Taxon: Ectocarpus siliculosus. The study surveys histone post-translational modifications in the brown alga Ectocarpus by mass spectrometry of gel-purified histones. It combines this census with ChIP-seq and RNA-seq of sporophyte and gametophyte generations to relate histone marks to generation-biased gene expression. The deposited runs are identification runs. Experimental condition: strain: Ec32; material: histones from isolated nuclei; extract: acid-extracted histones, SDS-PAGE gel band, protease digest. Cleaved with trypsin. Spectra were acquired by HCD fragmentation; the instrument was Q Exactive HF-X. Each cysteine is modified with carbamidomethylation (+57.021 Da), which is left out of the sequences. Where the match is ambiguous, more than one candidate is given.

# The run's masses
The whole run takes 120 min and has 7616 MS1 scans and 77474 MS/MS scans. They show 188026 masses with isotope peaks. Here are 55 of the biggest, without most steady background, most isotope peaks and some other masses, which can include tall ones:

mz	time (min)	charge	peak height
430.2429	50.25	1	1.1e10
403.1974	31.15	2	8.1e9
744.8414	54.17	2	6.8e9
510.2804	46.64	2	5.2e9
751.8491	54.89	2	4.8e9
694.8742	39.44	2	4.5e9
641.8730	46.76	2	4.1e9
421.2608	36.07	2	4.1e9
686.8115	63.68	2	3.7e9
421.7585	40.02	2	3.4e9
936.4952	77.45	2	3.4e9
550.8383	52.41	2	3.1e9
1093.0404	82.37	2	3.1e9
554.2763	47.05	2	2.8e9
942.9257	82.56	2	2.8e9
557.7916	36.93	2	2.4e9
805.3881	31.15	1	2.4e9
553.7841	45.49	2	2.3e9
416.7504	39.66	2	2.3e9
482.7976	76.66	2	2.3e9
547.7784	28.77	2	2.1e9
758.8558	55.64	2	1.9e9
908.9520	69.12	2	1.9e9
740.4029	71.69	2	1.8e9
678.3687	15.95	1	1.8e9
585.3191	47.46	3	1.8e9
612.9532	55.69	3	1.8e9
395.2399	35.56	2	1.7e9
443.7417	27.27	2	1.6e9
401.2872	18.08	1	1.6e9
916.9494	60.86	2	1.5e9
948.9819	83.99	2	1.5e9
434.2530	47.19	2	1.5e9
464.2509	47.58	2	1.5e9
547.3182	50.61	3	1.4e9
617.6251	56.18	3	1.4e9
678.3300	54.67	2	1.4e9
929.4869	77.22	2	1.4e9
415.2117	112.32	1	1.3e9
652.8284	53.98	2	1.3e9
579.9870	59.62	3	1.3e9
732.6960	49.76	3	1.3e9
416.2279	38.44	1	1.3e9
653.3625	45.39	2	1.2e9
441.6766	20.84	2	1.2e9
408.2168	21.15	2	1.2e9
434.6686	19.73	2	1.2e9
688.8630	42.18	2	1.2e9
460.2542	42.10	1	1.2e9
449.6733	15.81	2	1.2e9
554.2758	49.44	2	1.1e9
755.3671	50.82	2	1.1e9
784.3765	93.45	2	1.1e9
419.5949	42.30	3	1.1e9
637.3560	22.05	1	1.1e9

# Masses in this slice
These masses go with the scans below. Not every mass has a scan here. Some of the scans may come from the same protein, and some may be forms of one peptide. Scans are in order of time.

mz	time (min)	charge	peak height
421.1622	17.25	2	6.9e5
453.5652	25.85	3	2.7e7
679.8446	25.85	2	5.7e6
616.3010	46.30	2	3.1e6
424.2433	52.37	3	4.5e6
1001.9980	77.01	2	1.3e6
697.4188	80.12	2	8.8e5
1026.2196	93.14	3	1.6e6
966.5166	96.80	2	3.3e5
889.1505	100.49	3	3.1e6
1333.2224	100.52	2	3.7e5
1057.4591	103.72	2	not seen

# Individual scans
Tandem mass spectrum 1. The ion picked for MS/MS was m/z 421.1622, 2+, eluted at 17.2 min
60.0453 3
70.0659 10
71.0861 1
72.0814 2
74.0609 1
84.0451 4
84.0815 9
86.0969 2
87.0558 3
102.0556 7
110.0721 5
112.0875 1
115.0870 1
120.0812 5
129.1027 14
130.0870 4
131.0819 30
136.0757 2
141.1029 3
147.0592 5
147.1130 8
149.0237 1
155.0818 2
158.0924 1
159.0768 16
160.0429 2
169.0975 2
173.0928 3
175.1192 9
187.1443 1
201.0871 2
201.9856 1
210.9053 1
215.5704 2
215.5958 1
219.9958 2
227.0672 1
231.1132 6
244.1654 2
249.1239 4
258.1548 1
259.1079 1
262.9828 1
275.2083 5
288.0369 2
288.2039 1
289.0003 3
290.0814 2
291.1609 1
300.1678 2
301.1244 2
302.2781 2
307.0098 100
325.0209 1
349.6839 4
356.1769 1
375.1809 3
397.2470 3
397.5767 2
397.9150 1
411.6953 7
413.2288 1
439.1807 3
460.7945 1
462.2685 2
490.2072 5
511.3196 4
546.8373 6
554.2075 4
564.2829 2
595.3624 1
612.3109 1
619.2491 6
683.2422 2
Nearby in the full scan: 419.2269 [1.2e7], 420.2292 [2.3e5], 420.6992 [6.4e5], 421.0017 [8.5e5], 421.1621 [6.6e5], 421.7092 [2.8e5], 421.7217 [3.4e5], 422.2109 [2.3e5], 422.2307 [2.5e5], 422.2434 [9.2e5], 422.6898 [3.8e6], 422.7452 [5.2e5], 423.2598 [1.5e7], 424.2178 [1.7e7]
Top candidate: no confident match

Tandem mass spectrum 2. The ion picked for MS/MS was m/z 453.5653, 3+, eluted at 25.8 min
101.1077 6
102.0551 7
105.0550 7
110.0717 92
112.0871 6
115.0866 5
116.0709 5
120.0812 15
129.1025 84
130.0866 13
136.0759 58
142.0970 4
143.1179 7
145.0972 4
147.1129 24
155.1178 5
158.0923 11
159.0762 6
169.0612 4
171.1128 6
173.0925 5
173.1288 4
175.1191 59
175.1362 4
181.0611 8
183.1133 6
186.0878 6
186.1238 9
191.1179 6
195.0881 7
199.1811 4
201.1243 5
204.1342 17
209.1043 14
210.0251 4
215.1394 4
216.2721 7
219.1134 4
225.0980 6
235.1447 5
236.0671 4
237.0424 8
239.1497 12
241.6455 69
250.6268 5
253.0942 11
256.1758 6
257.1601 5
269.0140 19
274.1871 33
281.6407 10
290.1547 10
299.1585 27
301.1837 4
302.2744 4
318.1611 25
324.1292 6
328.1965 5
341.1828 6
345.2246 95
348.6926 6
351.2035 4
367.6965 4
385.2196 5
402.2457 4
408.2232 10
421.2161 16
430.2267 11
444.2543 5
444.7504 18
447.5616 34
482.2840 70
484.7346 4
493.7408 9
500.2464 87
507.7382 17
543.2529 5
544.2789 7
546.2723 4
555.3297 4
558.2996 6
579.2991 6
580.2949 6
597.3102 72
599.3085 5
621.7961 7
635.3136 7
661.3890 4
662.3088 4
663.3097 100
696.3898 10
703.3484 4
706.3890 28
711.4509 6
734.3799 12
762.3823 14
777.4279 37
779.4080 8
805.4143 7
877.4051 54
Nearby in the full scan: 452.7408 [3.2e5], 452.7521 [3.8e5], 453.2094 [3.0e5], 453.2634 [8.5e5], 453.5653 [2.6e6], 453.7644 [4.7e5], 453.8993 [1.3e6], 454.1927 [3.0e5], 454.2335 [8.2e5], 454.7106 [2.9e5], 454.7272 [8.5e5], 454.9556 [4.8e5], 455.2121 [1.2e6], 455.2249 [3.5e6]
Top candidate: VREDYVDHAVR 0.99
From: 40S ribosomal protein S3 (Esi_0073_0071, D7G6B0)
Ion assignments: 102.0551 [Imm-E], 110.0717 [Imm-H], 112.0871 [Imm-R-NH3], 136.0759 [Imm-Y], 143.1179 [int. AV-CO], 158.0923 [y1-NH3], 171.1128 [int. AV], 175.1191 [y1], 209.1043 [int. HA], 225.0980 [int. DH-CO], 239.1497 [b2-NH3], 241.6455 [y4 2+], 250.6268 [b4 2+], 253.0942 [int. DH], 256.1758 [b2], 257.1601 [y2-NH3], 274.1871 [y2], 290.1547 [y5-H2O 2+], 299.1585 [y5 2+], 324.1292 [int. DHA], 328.1965 [y3-NH3], 345.2246 [y3], 348.6926 [y6 2+], 385.2196 [b3], 421.2161 [y7-H2O 2+], 430.2267 [y7 2+], 447.5616 [precursor-H2O 3+], 482.2840 [y4], 500.2464 [b4], 507.7382 [b8 2+], 543.2529 [b9 2+], 579.2991 [y5-H2O], 597.3102 [y5], 621.7961 [y10-NH3 2+], 635.3136 [a5], 663.3097 [b5], 734.3799 [a6], 762.3823 [b6], 877.4051 [b7]

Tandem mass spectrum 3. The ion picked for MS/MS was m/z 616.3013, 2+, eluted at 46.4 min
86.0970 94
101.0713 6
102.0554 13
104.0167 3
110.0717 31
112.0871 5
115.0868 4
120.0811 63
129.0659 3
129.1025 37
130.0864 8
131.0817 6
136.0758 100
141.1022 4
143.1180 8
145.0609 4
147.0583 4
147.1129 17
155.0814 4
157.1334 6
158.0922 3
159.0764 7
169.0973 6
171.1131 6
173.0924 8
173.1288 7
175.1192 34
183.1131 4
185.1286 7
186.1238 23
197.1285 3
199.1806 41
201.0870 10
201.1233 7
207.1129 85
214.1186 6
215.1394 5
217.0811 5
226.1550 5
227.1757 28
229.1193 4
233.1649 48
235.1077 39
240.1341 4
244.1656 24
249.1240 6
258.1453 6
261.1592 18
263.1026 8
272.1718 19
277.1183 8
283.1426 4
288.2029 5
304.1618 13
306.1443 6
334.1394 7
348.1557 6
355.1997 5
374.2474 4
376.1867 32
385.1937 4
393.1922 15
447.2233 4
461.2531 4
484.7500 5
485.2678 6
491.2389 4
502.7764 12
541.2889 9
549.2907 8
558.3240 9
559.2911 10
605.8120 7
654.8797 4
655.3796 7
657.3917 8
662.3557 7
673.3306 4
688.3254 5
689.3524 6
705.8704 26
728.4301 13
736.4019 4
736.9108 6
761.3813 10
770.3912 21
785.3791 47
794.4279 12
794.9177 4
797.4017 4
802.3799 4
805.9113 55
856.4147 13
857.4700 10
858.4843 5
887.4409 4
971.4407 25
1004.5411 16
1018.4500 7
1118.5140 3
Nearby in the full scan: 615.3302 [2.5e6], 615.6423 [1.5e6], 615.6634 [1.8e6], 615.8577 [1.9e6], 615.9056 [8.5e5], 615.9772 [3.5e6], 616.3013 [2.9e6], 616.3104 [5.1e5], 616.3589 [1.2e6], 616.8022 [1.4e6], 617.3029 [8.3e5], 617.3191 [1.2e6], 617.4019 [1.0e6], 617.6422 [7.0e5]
Top candidate: LFDAPEGTEPR 0.99
From: Glutathione S-transferase putative Glutathione S-transferase (GST, D8LIX8)
Ion assignments: 86.0970 [Imm-L/I], 102.0554 [Imm-E], 112.0871 [Imm-R-NH3], 120.0811 [Imm-F], 158.0922 [y1-NH3], 175.1192 [y1], 233.1649 [a2], 261.1592 [b2], 272.1718 [y2], 334.1394 [int. FDA], 376.1867 [b3], 393.1922 [y7 2+], 447.2233 [b4], 688.3254 [y6], 785.3791 [y7], 856.4147 [y8], 971.4407 [y9], 1118.5140 [y10]
Probable second peptide in the scan: LLFEAVGKEPK, charge 2, m/z 615.86; its peaks: 147.1129 [y1], 227.1757 [b2], 244.1656 [y2], 558.3240 [y5], 657.3917 [y6], 728.4301 [y7], 857.4700 [y8], 1004.5411 [y9]

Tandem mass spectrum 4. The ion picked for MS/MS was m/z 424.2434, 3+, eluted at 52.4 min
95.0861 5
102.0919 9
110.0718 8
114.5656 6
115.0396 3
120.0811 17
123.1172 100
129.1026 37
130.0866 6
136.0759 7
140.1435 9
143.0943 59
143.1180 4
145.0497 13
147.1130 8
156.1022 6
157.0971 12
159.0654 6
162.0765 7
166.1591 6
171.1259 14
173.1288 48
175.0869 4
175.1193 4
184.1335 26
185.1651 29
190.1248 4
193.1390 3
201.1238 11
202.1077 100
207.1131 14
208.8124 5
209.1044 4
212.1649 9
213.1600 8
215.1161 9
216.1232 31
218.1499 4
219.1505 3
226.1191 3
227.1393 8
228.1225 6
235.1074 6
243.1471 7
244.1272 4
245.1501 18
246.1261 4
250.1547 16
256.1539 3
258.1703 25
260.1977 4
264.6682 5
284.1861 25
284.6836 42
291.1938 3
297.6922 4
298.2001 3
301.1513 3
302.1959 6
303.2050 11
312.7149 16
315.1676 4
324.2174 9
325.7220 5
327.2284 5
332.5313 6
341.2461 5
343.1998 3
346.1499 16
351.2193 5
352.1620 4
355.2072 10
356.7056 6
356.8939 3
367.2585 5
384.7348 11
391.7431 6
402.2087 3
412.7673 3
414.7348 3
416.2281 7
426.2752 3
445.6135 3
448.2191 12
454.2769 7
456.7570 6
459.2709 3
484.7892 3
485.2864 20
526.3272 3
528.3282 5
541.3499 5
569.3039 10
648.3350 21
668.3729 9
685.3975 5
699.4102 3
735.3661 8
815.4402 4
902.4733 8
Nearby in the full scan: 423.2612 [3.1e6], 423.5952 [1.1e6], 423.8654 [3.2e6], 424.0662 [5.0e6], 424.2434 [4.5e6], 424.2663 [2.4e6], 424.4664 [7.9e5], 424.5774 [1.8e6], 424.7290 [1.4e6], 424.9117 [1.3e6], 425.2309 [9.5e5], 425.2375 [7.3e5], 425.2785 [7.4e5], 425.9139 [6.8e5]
Top candidate: IVGVSFVDVHAK 0.90
From: N-acetyltransferase domain-containing protein (Esi_0003_0083, D7FVW9)
Ion assignments: 110.0718 [Imm-H], 120.0811 [Imm-F], 129.1026 [y1-H2O], 130.0866 [y1-NH3], 147.1130 [y1], 185.1651 [a2], 201.1238 [y2-NH3], 213.1600 [b2], 218.1499 [y2], 355.2072 [y3], 454.2769 [y4], 569.3039 [y5], 668.3729 [y6], 815.4402 [y7], 902.4733 [y8]

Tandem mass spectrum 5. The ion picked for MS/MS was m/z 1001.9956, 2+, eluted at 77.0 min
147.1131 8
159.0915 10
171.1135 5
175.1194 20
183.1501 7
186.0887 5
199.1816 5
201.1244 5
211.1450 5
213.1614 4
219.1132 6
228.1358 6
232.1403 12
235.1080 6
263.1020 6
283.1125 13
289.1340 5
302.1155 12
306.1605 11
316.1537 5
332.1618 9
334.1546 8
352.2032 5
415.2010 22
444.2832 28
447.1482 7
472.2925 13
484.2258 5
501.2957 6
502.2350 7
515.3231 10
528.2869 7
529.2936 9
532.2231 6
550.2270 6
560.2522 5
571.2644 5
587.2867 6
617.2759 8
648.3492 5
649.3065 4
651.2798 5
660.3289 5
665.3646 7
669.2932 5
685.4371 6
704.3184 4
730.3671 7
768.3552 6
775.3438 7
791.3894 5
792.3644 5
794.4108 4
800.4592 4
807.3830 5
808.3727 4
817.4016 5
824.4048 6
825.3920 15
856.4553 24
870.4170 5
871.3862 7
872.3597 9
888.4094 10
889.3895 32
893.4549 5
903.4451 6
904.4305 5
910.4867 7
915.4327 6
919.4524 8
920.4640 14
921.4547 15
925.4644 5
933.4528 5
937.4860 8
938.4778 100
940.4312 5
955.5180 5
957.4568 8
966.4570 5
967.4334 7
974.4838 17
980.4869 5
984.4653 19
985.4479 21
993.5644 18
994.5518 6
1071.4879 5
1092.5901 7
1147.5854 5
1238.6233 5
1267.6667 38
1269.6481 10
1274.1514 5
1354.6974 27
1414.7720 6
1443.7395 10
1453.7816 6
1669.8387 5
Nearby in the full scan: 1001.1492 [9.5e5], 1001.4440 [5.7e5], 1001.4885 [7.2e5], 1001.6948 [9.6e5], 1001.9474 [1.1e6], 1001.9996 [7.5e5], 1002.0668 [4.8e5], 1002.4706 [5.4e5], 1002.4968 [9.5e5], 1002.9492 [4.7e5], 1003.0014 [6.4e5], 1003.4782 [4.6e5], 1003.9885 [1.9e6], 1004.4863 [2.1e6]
Top candidate: WFSEVSPSGAVPVAEIDGR 0.99
From: Glutathione S-transferase putative Glutathione S-transferase (GST, D8LIX8)
Ion assignments: 159.0915 [Imm-W], 175.1194 [y1], 228.1358 [int. GAV], 232.1403 [y2], 306.1605 [a2], 334.1546 [b2], 532.2231 [b4-H2O], 550.2270 [b4], 649.3065 [b5], 660.3289 [y6], 856.4553 [y8], 955.5180 [y9], 1267.6667 [y13], 1354.6974 [y14], 1453.7816 [y15], 1669.8387 [y17]

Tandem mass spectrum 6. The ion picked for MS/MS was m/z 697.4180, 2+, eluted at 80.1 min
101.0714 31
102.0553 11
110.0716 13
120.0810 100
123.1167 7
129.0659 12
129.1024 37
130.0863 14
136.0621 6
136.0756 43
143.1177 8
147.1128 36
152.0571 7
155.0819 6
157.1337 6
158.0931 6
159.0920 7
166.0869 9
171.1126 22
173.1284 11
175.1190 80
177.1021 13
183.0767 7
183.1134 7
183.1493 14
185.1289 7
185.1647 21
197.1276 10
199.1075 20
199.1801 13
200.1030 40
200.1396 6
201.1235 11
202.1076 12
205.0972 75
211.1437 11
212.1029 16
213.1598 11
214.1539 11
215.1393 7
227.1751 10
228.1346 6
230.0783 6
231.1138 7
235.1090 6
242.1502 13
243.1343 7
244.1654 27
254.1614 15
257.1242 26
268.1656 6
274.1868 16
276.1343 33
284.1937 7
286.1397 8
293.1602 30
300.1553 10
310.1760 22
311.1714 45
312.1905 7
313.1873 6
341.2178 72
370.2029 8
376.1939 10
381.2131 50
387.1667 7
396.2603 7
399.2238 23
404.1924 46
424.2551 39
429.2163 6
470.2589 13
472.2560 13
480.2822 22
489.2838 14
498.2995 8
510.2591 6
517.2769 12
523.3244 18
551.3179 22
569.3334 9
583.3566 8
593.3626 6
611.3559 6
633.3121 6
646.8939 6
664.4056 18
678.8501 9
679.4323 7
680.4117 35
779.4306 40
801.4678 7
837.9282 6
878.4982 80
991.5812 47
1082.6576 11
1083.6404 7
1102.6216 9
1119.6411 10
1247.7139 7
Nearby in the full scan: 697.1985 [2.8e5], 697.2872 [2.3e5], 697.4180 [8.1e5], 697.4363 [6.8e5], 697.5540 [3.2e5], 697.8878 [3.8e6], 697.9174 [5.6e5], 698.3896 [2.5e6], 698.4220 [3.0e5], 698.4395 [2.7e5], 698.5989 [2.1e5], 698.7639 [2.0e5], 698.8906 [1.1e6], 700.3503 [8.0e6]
Top candidate: TPLSDVITILPPK 0.98
From: 40S ribosomal protein S3 (Esi_0073_0071, D7G6B0)
Ion assignments: 129.1024 [y1-H2O], 130.0863 [y1-NH3], 147.1128 [y1], 171.1126 [a2], 199.1075 [b2], 244.1654 [y2], 284.1937 [a3], 312.1905 [b3], 341.2178 [y3], 381.2131 [b4-H2O], 399.2238 [b4], 646.8939 [y12 2+], 1247.7139 [b12]
Probable second peptide in the scan: FGAQIVDALVAYK, charge 2, m/z 697.89; its peaks: 205.0972 [b2], 276.1343 [b3], 310.1760 [y2], 404.1924 [b4], 480.2822 [y4], 517.2769 [b5], 593.3626 [y5], 664.4056 [y6], 779.4306 [y7], 878.4982 [y8], 991.5812 [y9], 1119.6411 [y10]

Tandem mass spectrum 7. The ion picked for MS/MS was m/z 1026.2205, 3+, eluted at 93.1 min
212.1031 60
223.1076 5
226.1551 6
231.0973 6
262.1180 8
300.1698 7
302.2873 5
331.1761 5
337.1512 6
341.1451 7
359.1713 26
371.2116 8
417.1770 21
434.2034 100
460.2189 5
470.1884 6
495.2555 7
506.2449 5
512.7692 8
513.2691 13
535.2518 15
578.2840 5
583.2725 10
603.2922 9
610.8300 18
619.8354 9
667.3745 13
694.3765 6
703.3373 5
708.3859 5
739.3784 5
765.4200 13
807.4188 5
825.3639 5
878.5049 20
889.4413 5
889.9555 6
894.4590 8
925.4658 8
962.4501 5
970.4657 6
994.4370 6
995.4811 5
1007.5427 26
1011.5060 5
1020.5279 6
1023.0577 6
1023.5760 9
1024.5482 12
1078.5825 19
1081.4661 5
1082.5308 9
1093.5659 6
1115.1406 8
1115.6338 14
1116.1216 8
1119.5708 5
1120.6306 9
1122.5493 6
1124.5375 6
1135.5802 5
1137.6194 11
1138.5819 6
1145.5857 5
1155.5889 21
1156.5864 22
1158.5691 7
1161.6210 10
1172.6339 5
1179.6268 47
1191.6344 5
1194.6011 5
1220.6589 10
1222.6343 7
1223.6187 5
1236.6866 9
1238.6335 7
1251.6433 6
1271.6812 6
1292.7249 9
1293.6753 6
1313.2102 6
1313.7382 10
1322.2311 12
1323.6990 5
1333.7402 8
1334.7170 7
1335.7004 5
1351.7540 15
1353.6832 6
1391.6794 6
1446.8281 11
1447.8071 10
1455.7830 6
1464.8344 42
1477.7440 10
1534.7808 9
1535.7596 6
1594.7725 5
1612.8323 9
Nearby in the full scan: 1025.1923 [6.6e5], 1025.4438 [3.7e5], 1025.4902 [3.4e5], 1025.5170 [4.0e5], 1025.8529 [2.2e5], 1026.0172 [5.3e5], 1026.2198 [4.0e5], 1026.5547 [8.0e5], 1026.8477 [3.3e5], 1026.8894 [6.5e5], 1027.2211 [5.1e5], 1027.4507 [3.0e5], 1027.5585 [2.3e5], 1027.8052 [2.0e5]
Top candidate: EGPKTPLSDVITILPPKEEIALEATPNFG 0.90
From: 40S ribosomal protein S3 (Esi_0073_0071, D7G6B0)
Ion assignments: 223.1076 [y2], 337.1512 [y3], 359.1713 [int. PNF], 417.1770 [y4-NH3], 434.2034 [y4], 460.2189 [int. TPNF], 495.2555 [b5-H2O], 512.7692 [b10 2+], 513.2691 [b5], 535.2518 [y5], 610.8300 [b12-H2O 2+], 619.8354 [b12 2+], 667.3745 [b13-H2O 2+], 694.3765 [int. PPKEEI], 925.4658 [b9], 1023.0577 [b19 2+], 1024.5482 [b10], 1115.1406 [b21 2+], 1115.6338 [b21 2+ 13C], 1137.6194 [b11], 1220.6589 [b12-H2O], 1313.2102 [b25-H2O 2+], 1322.2311 [b25 2+], 1333.7402 [b13-H2O], 1334.7170 [b13-NH3], 1351.7540 [b13], 1446.8281 [b14-H2O], 1447.8071 [b14-NH3], 1464.8344 [b14], 1612.8323 [y15]

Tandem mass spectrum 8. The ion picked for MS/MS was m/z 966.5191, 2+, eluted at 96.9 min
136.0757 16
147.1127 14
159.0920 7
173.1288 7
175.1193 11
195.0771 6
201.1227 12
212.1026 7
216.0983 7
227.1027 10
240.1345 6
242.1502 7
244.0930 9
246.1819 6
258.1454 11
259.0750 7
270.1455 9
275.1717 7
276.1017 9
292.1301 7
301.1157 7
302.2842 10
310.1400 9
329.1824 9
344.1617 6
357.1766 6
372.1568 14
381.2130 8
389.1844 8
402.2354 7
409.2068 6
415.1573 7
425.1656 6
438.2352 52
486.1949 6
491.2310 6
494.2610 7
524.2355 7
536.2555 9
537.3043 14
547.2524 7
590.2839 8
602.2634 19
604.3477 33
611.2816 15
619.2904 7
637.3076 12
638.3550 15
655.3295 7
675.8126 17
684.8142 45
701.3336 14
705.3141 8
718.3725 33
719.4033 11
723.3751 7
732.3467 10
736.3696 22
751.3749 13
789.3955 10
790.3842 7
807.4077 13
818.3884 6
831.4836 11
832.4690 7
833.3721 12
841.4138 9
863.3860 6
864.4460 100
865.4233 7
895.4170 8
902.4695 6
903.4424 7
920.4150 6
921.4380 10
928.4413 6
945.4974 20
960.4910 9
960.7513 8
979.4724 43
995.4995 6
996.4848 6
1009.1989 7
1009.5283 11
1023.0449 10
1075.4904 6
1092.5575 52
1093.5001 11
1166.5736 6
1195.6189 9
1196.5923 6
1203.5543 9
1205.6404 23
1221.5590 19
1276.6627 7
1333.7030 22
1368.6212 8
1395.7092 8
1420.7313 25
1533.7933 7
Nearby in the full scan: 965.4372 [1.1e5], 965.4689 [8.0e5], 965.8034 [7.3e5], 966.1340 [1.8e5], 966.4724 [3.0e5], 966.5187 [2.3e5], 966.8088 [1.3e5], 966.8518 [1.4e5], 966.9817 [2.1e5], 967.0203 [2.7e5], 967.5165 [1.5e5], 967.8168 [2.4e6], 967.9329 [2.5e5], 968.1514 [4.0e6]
Top candidate: [-17.0265]-QGVLGVTVSIMLPHDPTGK 0.99
From: 40S ribosomal protein S3 (Esi_0073_0071, D7G6B0)
Ion assignments: 147.1127 [y1], 240.1345 [a3], 258.1454 [int. GVT], 381.2130 [b4], 402.2354 [y4], 438.2352 [b5], 537.3043 [b6], 638.3550 [b7], 719.4033 [b8-H2O], 751.3749 [y7], 864.4460 [y8], 995.4995 [y9], 1195.6189 [y11], 1276.6627 [y12-H2O], 1533.7933 [y15-H2O]

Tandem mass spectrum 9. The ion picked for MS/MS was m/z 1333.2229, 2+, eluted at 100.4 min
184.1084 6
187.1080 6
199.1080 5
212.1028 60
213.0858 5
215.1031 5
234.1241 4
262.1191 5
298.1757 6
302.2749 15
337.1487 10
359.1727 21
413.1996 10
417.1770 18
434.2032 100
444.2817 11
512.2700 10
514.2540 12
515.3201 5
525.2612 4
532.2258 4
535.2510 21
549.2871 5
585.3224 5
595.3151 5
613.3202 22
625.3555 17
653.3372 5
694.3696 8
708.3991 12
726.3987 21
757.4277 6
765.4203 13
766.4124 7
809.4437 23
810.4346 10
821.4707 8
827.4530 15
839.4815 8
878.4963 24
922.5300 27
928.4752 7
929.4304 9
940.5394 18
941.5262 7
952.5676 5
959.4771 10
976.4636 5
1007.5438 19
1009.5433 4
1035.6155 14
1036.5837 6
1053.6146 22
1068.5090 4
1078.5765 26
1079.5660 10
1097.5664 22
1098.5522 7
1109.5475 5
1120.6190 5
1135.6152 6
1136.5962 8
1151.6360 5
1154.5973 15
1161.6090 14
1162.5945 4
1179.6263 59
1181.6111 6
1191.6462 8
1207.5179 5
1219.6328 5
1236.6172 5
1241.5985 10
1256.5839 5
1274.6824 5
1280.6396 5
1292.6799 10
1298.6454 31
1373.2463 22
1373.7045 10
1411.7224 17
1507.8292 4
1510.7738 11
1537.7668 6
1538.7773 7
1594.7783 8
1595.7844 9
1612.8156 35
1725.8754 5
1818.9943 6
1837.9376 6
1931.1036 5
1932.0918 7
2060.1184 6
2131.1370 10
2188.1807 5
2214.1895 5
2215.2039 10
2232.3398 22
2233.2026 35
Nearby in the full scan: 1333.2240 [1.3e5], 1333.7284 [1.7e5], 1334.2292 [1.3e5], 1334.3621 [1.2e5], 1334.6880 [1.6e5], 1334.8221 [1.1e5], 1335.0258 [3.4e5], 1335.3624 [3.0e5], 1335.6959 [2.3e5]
Against scan 7, the neutral mass is about 411.21 Da lighter. Shared peaks include scan 7's y3, y4, y5 and y15. Moved by the same mass: scan 7's b9 to 514.2540 (b5 here), b11 to 726.3987 (b7 here), b13 to 940.5394 (b9 here), b14 to 1053.6146 (b10 here).
Top candidate: TPLSDVITILPPKEEIALEATPNFG 0.99
From: 40S ribosomal protein S3 (Esi_0073_0071, D7G6B0)
Ion assignments: 199.1080 [b2], 298.1757 [int. PLS], 337.1487 [y3], 359.1727 [int. PNF], 413.1996 [int. PLSD], 417.1770 [y4-NH3], 434.2032 [y4], 512.2700 [int. PLSDV], 514.2540 [b5], 535.2510 [y5], 585.3224 [a6], 595.3151 [b6-H2O], 613.3202 [b6], 625.3555 [int. PLSDVI], 708.3991 [b7-H2O], 726.3987 [b7], 809.4437 [b8-H2O], 827.4530 [b8], 922.5300 [b9-H2O], 940.5394 [b9], 1035.6155 [b10-H2O], 1053.6146 [b10], 1595.7844 [y15-NH3], 1612.8156 [y15], 1725.8754 [y16], 1931.1036 [b18], 1932.0918 [b18 13C], 2060.1184 [b19], 2214.1895 [b21-H2O], 2215.2039 [b21-NH3]

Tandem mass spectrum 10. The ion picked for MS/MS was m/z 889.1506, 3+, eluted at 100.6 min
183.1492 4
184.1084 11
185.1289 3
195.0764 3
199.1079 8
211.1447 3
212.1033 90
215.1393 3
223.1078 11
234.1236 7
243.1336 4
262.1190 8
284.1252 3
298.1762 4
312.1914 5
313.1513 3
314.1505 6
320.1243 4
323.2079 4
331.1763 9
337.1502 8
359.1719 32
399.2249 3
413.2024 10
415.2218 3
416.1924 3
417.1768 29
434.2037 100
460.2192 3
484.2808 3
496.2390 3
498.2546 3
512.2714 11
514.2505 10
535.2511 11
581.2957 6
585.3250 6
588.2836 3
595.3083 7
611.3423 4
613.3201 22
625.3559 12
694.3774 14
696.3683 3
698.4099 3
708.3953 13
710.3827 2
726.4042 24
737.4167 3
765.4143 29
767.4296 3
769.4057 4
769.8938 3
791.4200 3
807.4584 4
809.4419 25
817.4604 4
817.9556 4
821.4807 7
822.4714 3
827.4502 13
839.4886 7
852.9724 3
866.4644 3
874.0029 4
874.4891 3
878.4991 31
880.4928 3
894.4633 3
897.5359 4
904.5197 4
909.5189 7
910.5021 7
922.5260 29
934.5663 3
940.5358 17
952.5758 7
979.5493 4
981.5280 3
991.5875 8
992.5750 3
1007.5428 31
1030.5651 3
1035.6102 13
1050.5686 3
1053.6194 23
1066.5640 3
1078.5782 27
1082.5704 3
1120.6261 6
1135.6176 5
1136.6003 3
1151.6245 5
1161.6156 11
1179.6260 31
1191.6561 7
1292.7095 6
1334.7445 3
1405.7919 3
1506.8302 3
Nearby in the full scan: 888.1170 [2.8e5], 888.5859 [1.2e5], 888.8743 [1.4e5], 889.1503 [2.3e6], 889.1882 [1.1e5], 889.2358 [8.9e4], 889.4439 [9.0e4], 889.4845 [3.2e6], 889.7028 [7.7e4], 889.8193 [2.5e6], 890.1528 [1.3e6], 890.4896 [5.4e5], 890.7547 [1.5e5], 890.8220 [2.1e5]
The same neutral mass as scan 9, at another charge and at about the same time. Shared peaks include scan 9's b6, b7, b8, b9, b10, y3, y4 and y5.
Top candidate: TPLSDVITILPPKEEIALEATPNFG 0.99
From: 40S ribosomal protein S3 (Esi_0073_0071, D7G6B0)
Ion assignments: 183.1492 [int. PL-CO], 184.1084 [int. PN-CO], 185.1289 [int. IA], 199.1079 [b2], 211.1447 [int. PL], 212.1033 [int. PN], 215.1393 [int. IT], 223.1078 [y2], 234.1236 [int. NF-CO], 243.1336 [int. EI], 262.1190 [int. NF], 298.1762 [int. PLS], 312.1914 [b3], 313.1513 [int. TPN], 320.1243 [y3-NH3], 323.2079 [int. PPK], 337.1502 [y3], 359.1719 [int. PNF], 399.2249 [b4], 413.2024 [int. PLSD], 415.2218 [int. LSDV], 416.1924 [y4-H2O], 417.1768 [y4-NH3], 434.2037 [y4], 460.2192 [int. TPNF], 496.2390 [b5-H2O], 512.2714 [int. PLSDV], 514.2505 [b5], 535.2511 [y5], 581.2957 [int. PPKEE], 585.3250 [a6], 588.2836 [y6-H2O], 595.3083 [b6-H2O], 613.3201 [b6], 625.3559 [int. PLSDVI], 694.3774 [int. PPKEEI], 698.4099 [a7], 708.3953 [b7-H2O], 726.4042 [b7], 809.4419 [b8-H2O], 817.4604 [b15 2+], 817.9556 [b15 2+ 13C], 827.4502 [b8], 874.0029 [b16 2+], 909.5189 [b17 2+], 922.5260 [b9-H2O], 940.5358 [b9], 1035.6102 [b10-H2O], 1053.6194 [b10]

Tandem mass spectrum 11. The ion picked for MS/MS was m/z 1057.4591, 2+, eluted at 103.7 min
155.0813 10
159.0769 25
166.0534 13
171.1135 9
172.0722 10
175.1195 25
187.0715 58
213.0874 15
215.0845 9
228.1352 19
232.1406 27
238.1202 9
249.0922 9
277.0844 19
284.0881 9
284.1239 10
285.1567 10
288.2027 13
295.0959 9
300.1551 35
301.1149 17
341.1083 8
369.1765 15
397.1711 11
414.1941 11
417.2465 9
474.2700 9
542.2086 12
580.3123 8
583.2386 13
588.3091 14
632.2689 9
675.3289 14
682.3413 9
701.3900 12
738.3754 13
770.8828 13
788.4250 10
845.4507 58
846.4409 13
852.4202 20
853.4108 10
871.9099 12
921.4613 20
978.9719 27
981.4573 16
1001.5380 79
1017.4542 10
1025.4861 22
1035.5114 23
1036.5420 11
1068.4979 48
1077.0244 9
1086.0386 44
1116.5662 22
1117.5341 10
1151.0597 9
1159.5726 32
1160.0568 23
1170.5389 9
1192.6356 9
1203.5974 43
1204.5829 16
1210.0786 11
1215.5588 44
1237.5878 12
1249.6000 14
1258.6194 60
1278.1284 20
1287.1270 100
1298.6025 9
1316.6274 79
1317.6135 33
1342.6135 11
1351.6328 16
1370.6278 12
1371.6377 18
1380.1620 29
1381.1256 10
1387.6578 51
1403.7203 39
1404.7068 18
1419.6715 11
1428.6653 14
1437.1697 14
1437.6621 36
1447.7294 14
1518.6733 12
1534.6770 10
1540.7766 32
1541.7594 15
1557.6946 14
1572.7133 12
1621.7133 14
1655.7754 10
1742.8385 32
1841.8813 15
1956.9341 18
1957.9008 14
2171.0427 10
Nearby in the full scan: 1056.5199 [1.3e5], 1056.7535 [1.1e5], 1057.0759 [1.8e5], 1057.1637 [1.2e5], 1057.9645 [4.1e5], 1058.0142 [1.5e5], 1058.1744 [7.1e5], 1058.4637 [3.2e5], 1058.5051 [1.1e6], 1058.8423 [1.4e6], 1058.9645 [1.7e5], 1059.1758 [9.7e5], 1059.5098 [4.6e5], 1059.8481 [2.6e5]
Top candidate: no reliable match
Part of the spectrum fits: DALNGEGPTFTIDVSDHSLSDGVGSLNLEGR, charge 3, m/z 1058.17; its peaks: 175.1195 [y1], 187.0715 [b2], 232.1406 [y2], 300.1551 [b3], 474.2700 [y4], 588.3091 [y5], 701.3900 [y6], 788.4250 [y7], 845.4507 [y8], 1001.5380 [y10], 1116.5662 [y11], 1203.5974 [y12], 1403.7203 [y14], 1540.7766 [y15], 1742.8385 [y17], 1956.9341 [y19]

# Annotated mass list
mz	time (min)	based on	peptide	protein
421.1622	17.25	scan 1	unknown	-
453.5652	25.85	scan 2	VREDYVDHAVR	40S ribosomal protein S3 (D7G6B0)
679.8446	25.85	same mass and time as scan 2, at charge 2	VREDYVDHAVR	40S ribosomal protein S3 (D7G6B0)
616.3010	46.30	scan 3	LFDAPEGTEPR	GST
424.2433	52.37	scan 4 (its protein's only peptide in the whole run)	IVGVSFVDVHAK	N-acetyltransferase domain-containing protein (D7FVW9) (rests on one peptide)
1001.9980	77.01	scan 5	WFSEVSPSGAVPVAEIDGR	GST
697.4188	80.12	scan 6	TPLSDVITILPPK	40S ribosomal protein S3 (D7G6B0)
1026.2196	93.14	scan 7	EGPKTPLSDVITILPPKEEIALEATPNFG	40S ribosomal protein S3 (D7G6B0)
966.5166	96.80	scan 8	[-17.0265]-QGVLGVTVSIMLPHDPTGK	40S ribosomal protein S3 (D7G6B0)
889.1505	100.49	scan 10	TPLSDVITILPPKEEIALEATPNFG	40S ribosomal protein S3 (D7G6B0)
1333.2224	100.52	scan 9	TPLSDVITILPPKEEIALEATPNFG	40S ribosomal protein S3 (D7G6B0)
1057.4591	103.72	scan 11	unknown	-

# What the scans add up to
- Scans 2, 6, 7, 8, 9 and 10: 5 peptides of 40S ribosomal protein S3 (Esi_0073_0071, D7G6B0). These scans cover residues 159-169 and 175-222 of its 222 residues.
- Scans 3 and 5: 2 peptides of Glutathione S-transferase putative Glutathione S-transferase (GST, D8LIX8). These scans cover residues 135-145 and 189-207 of its 330 residues.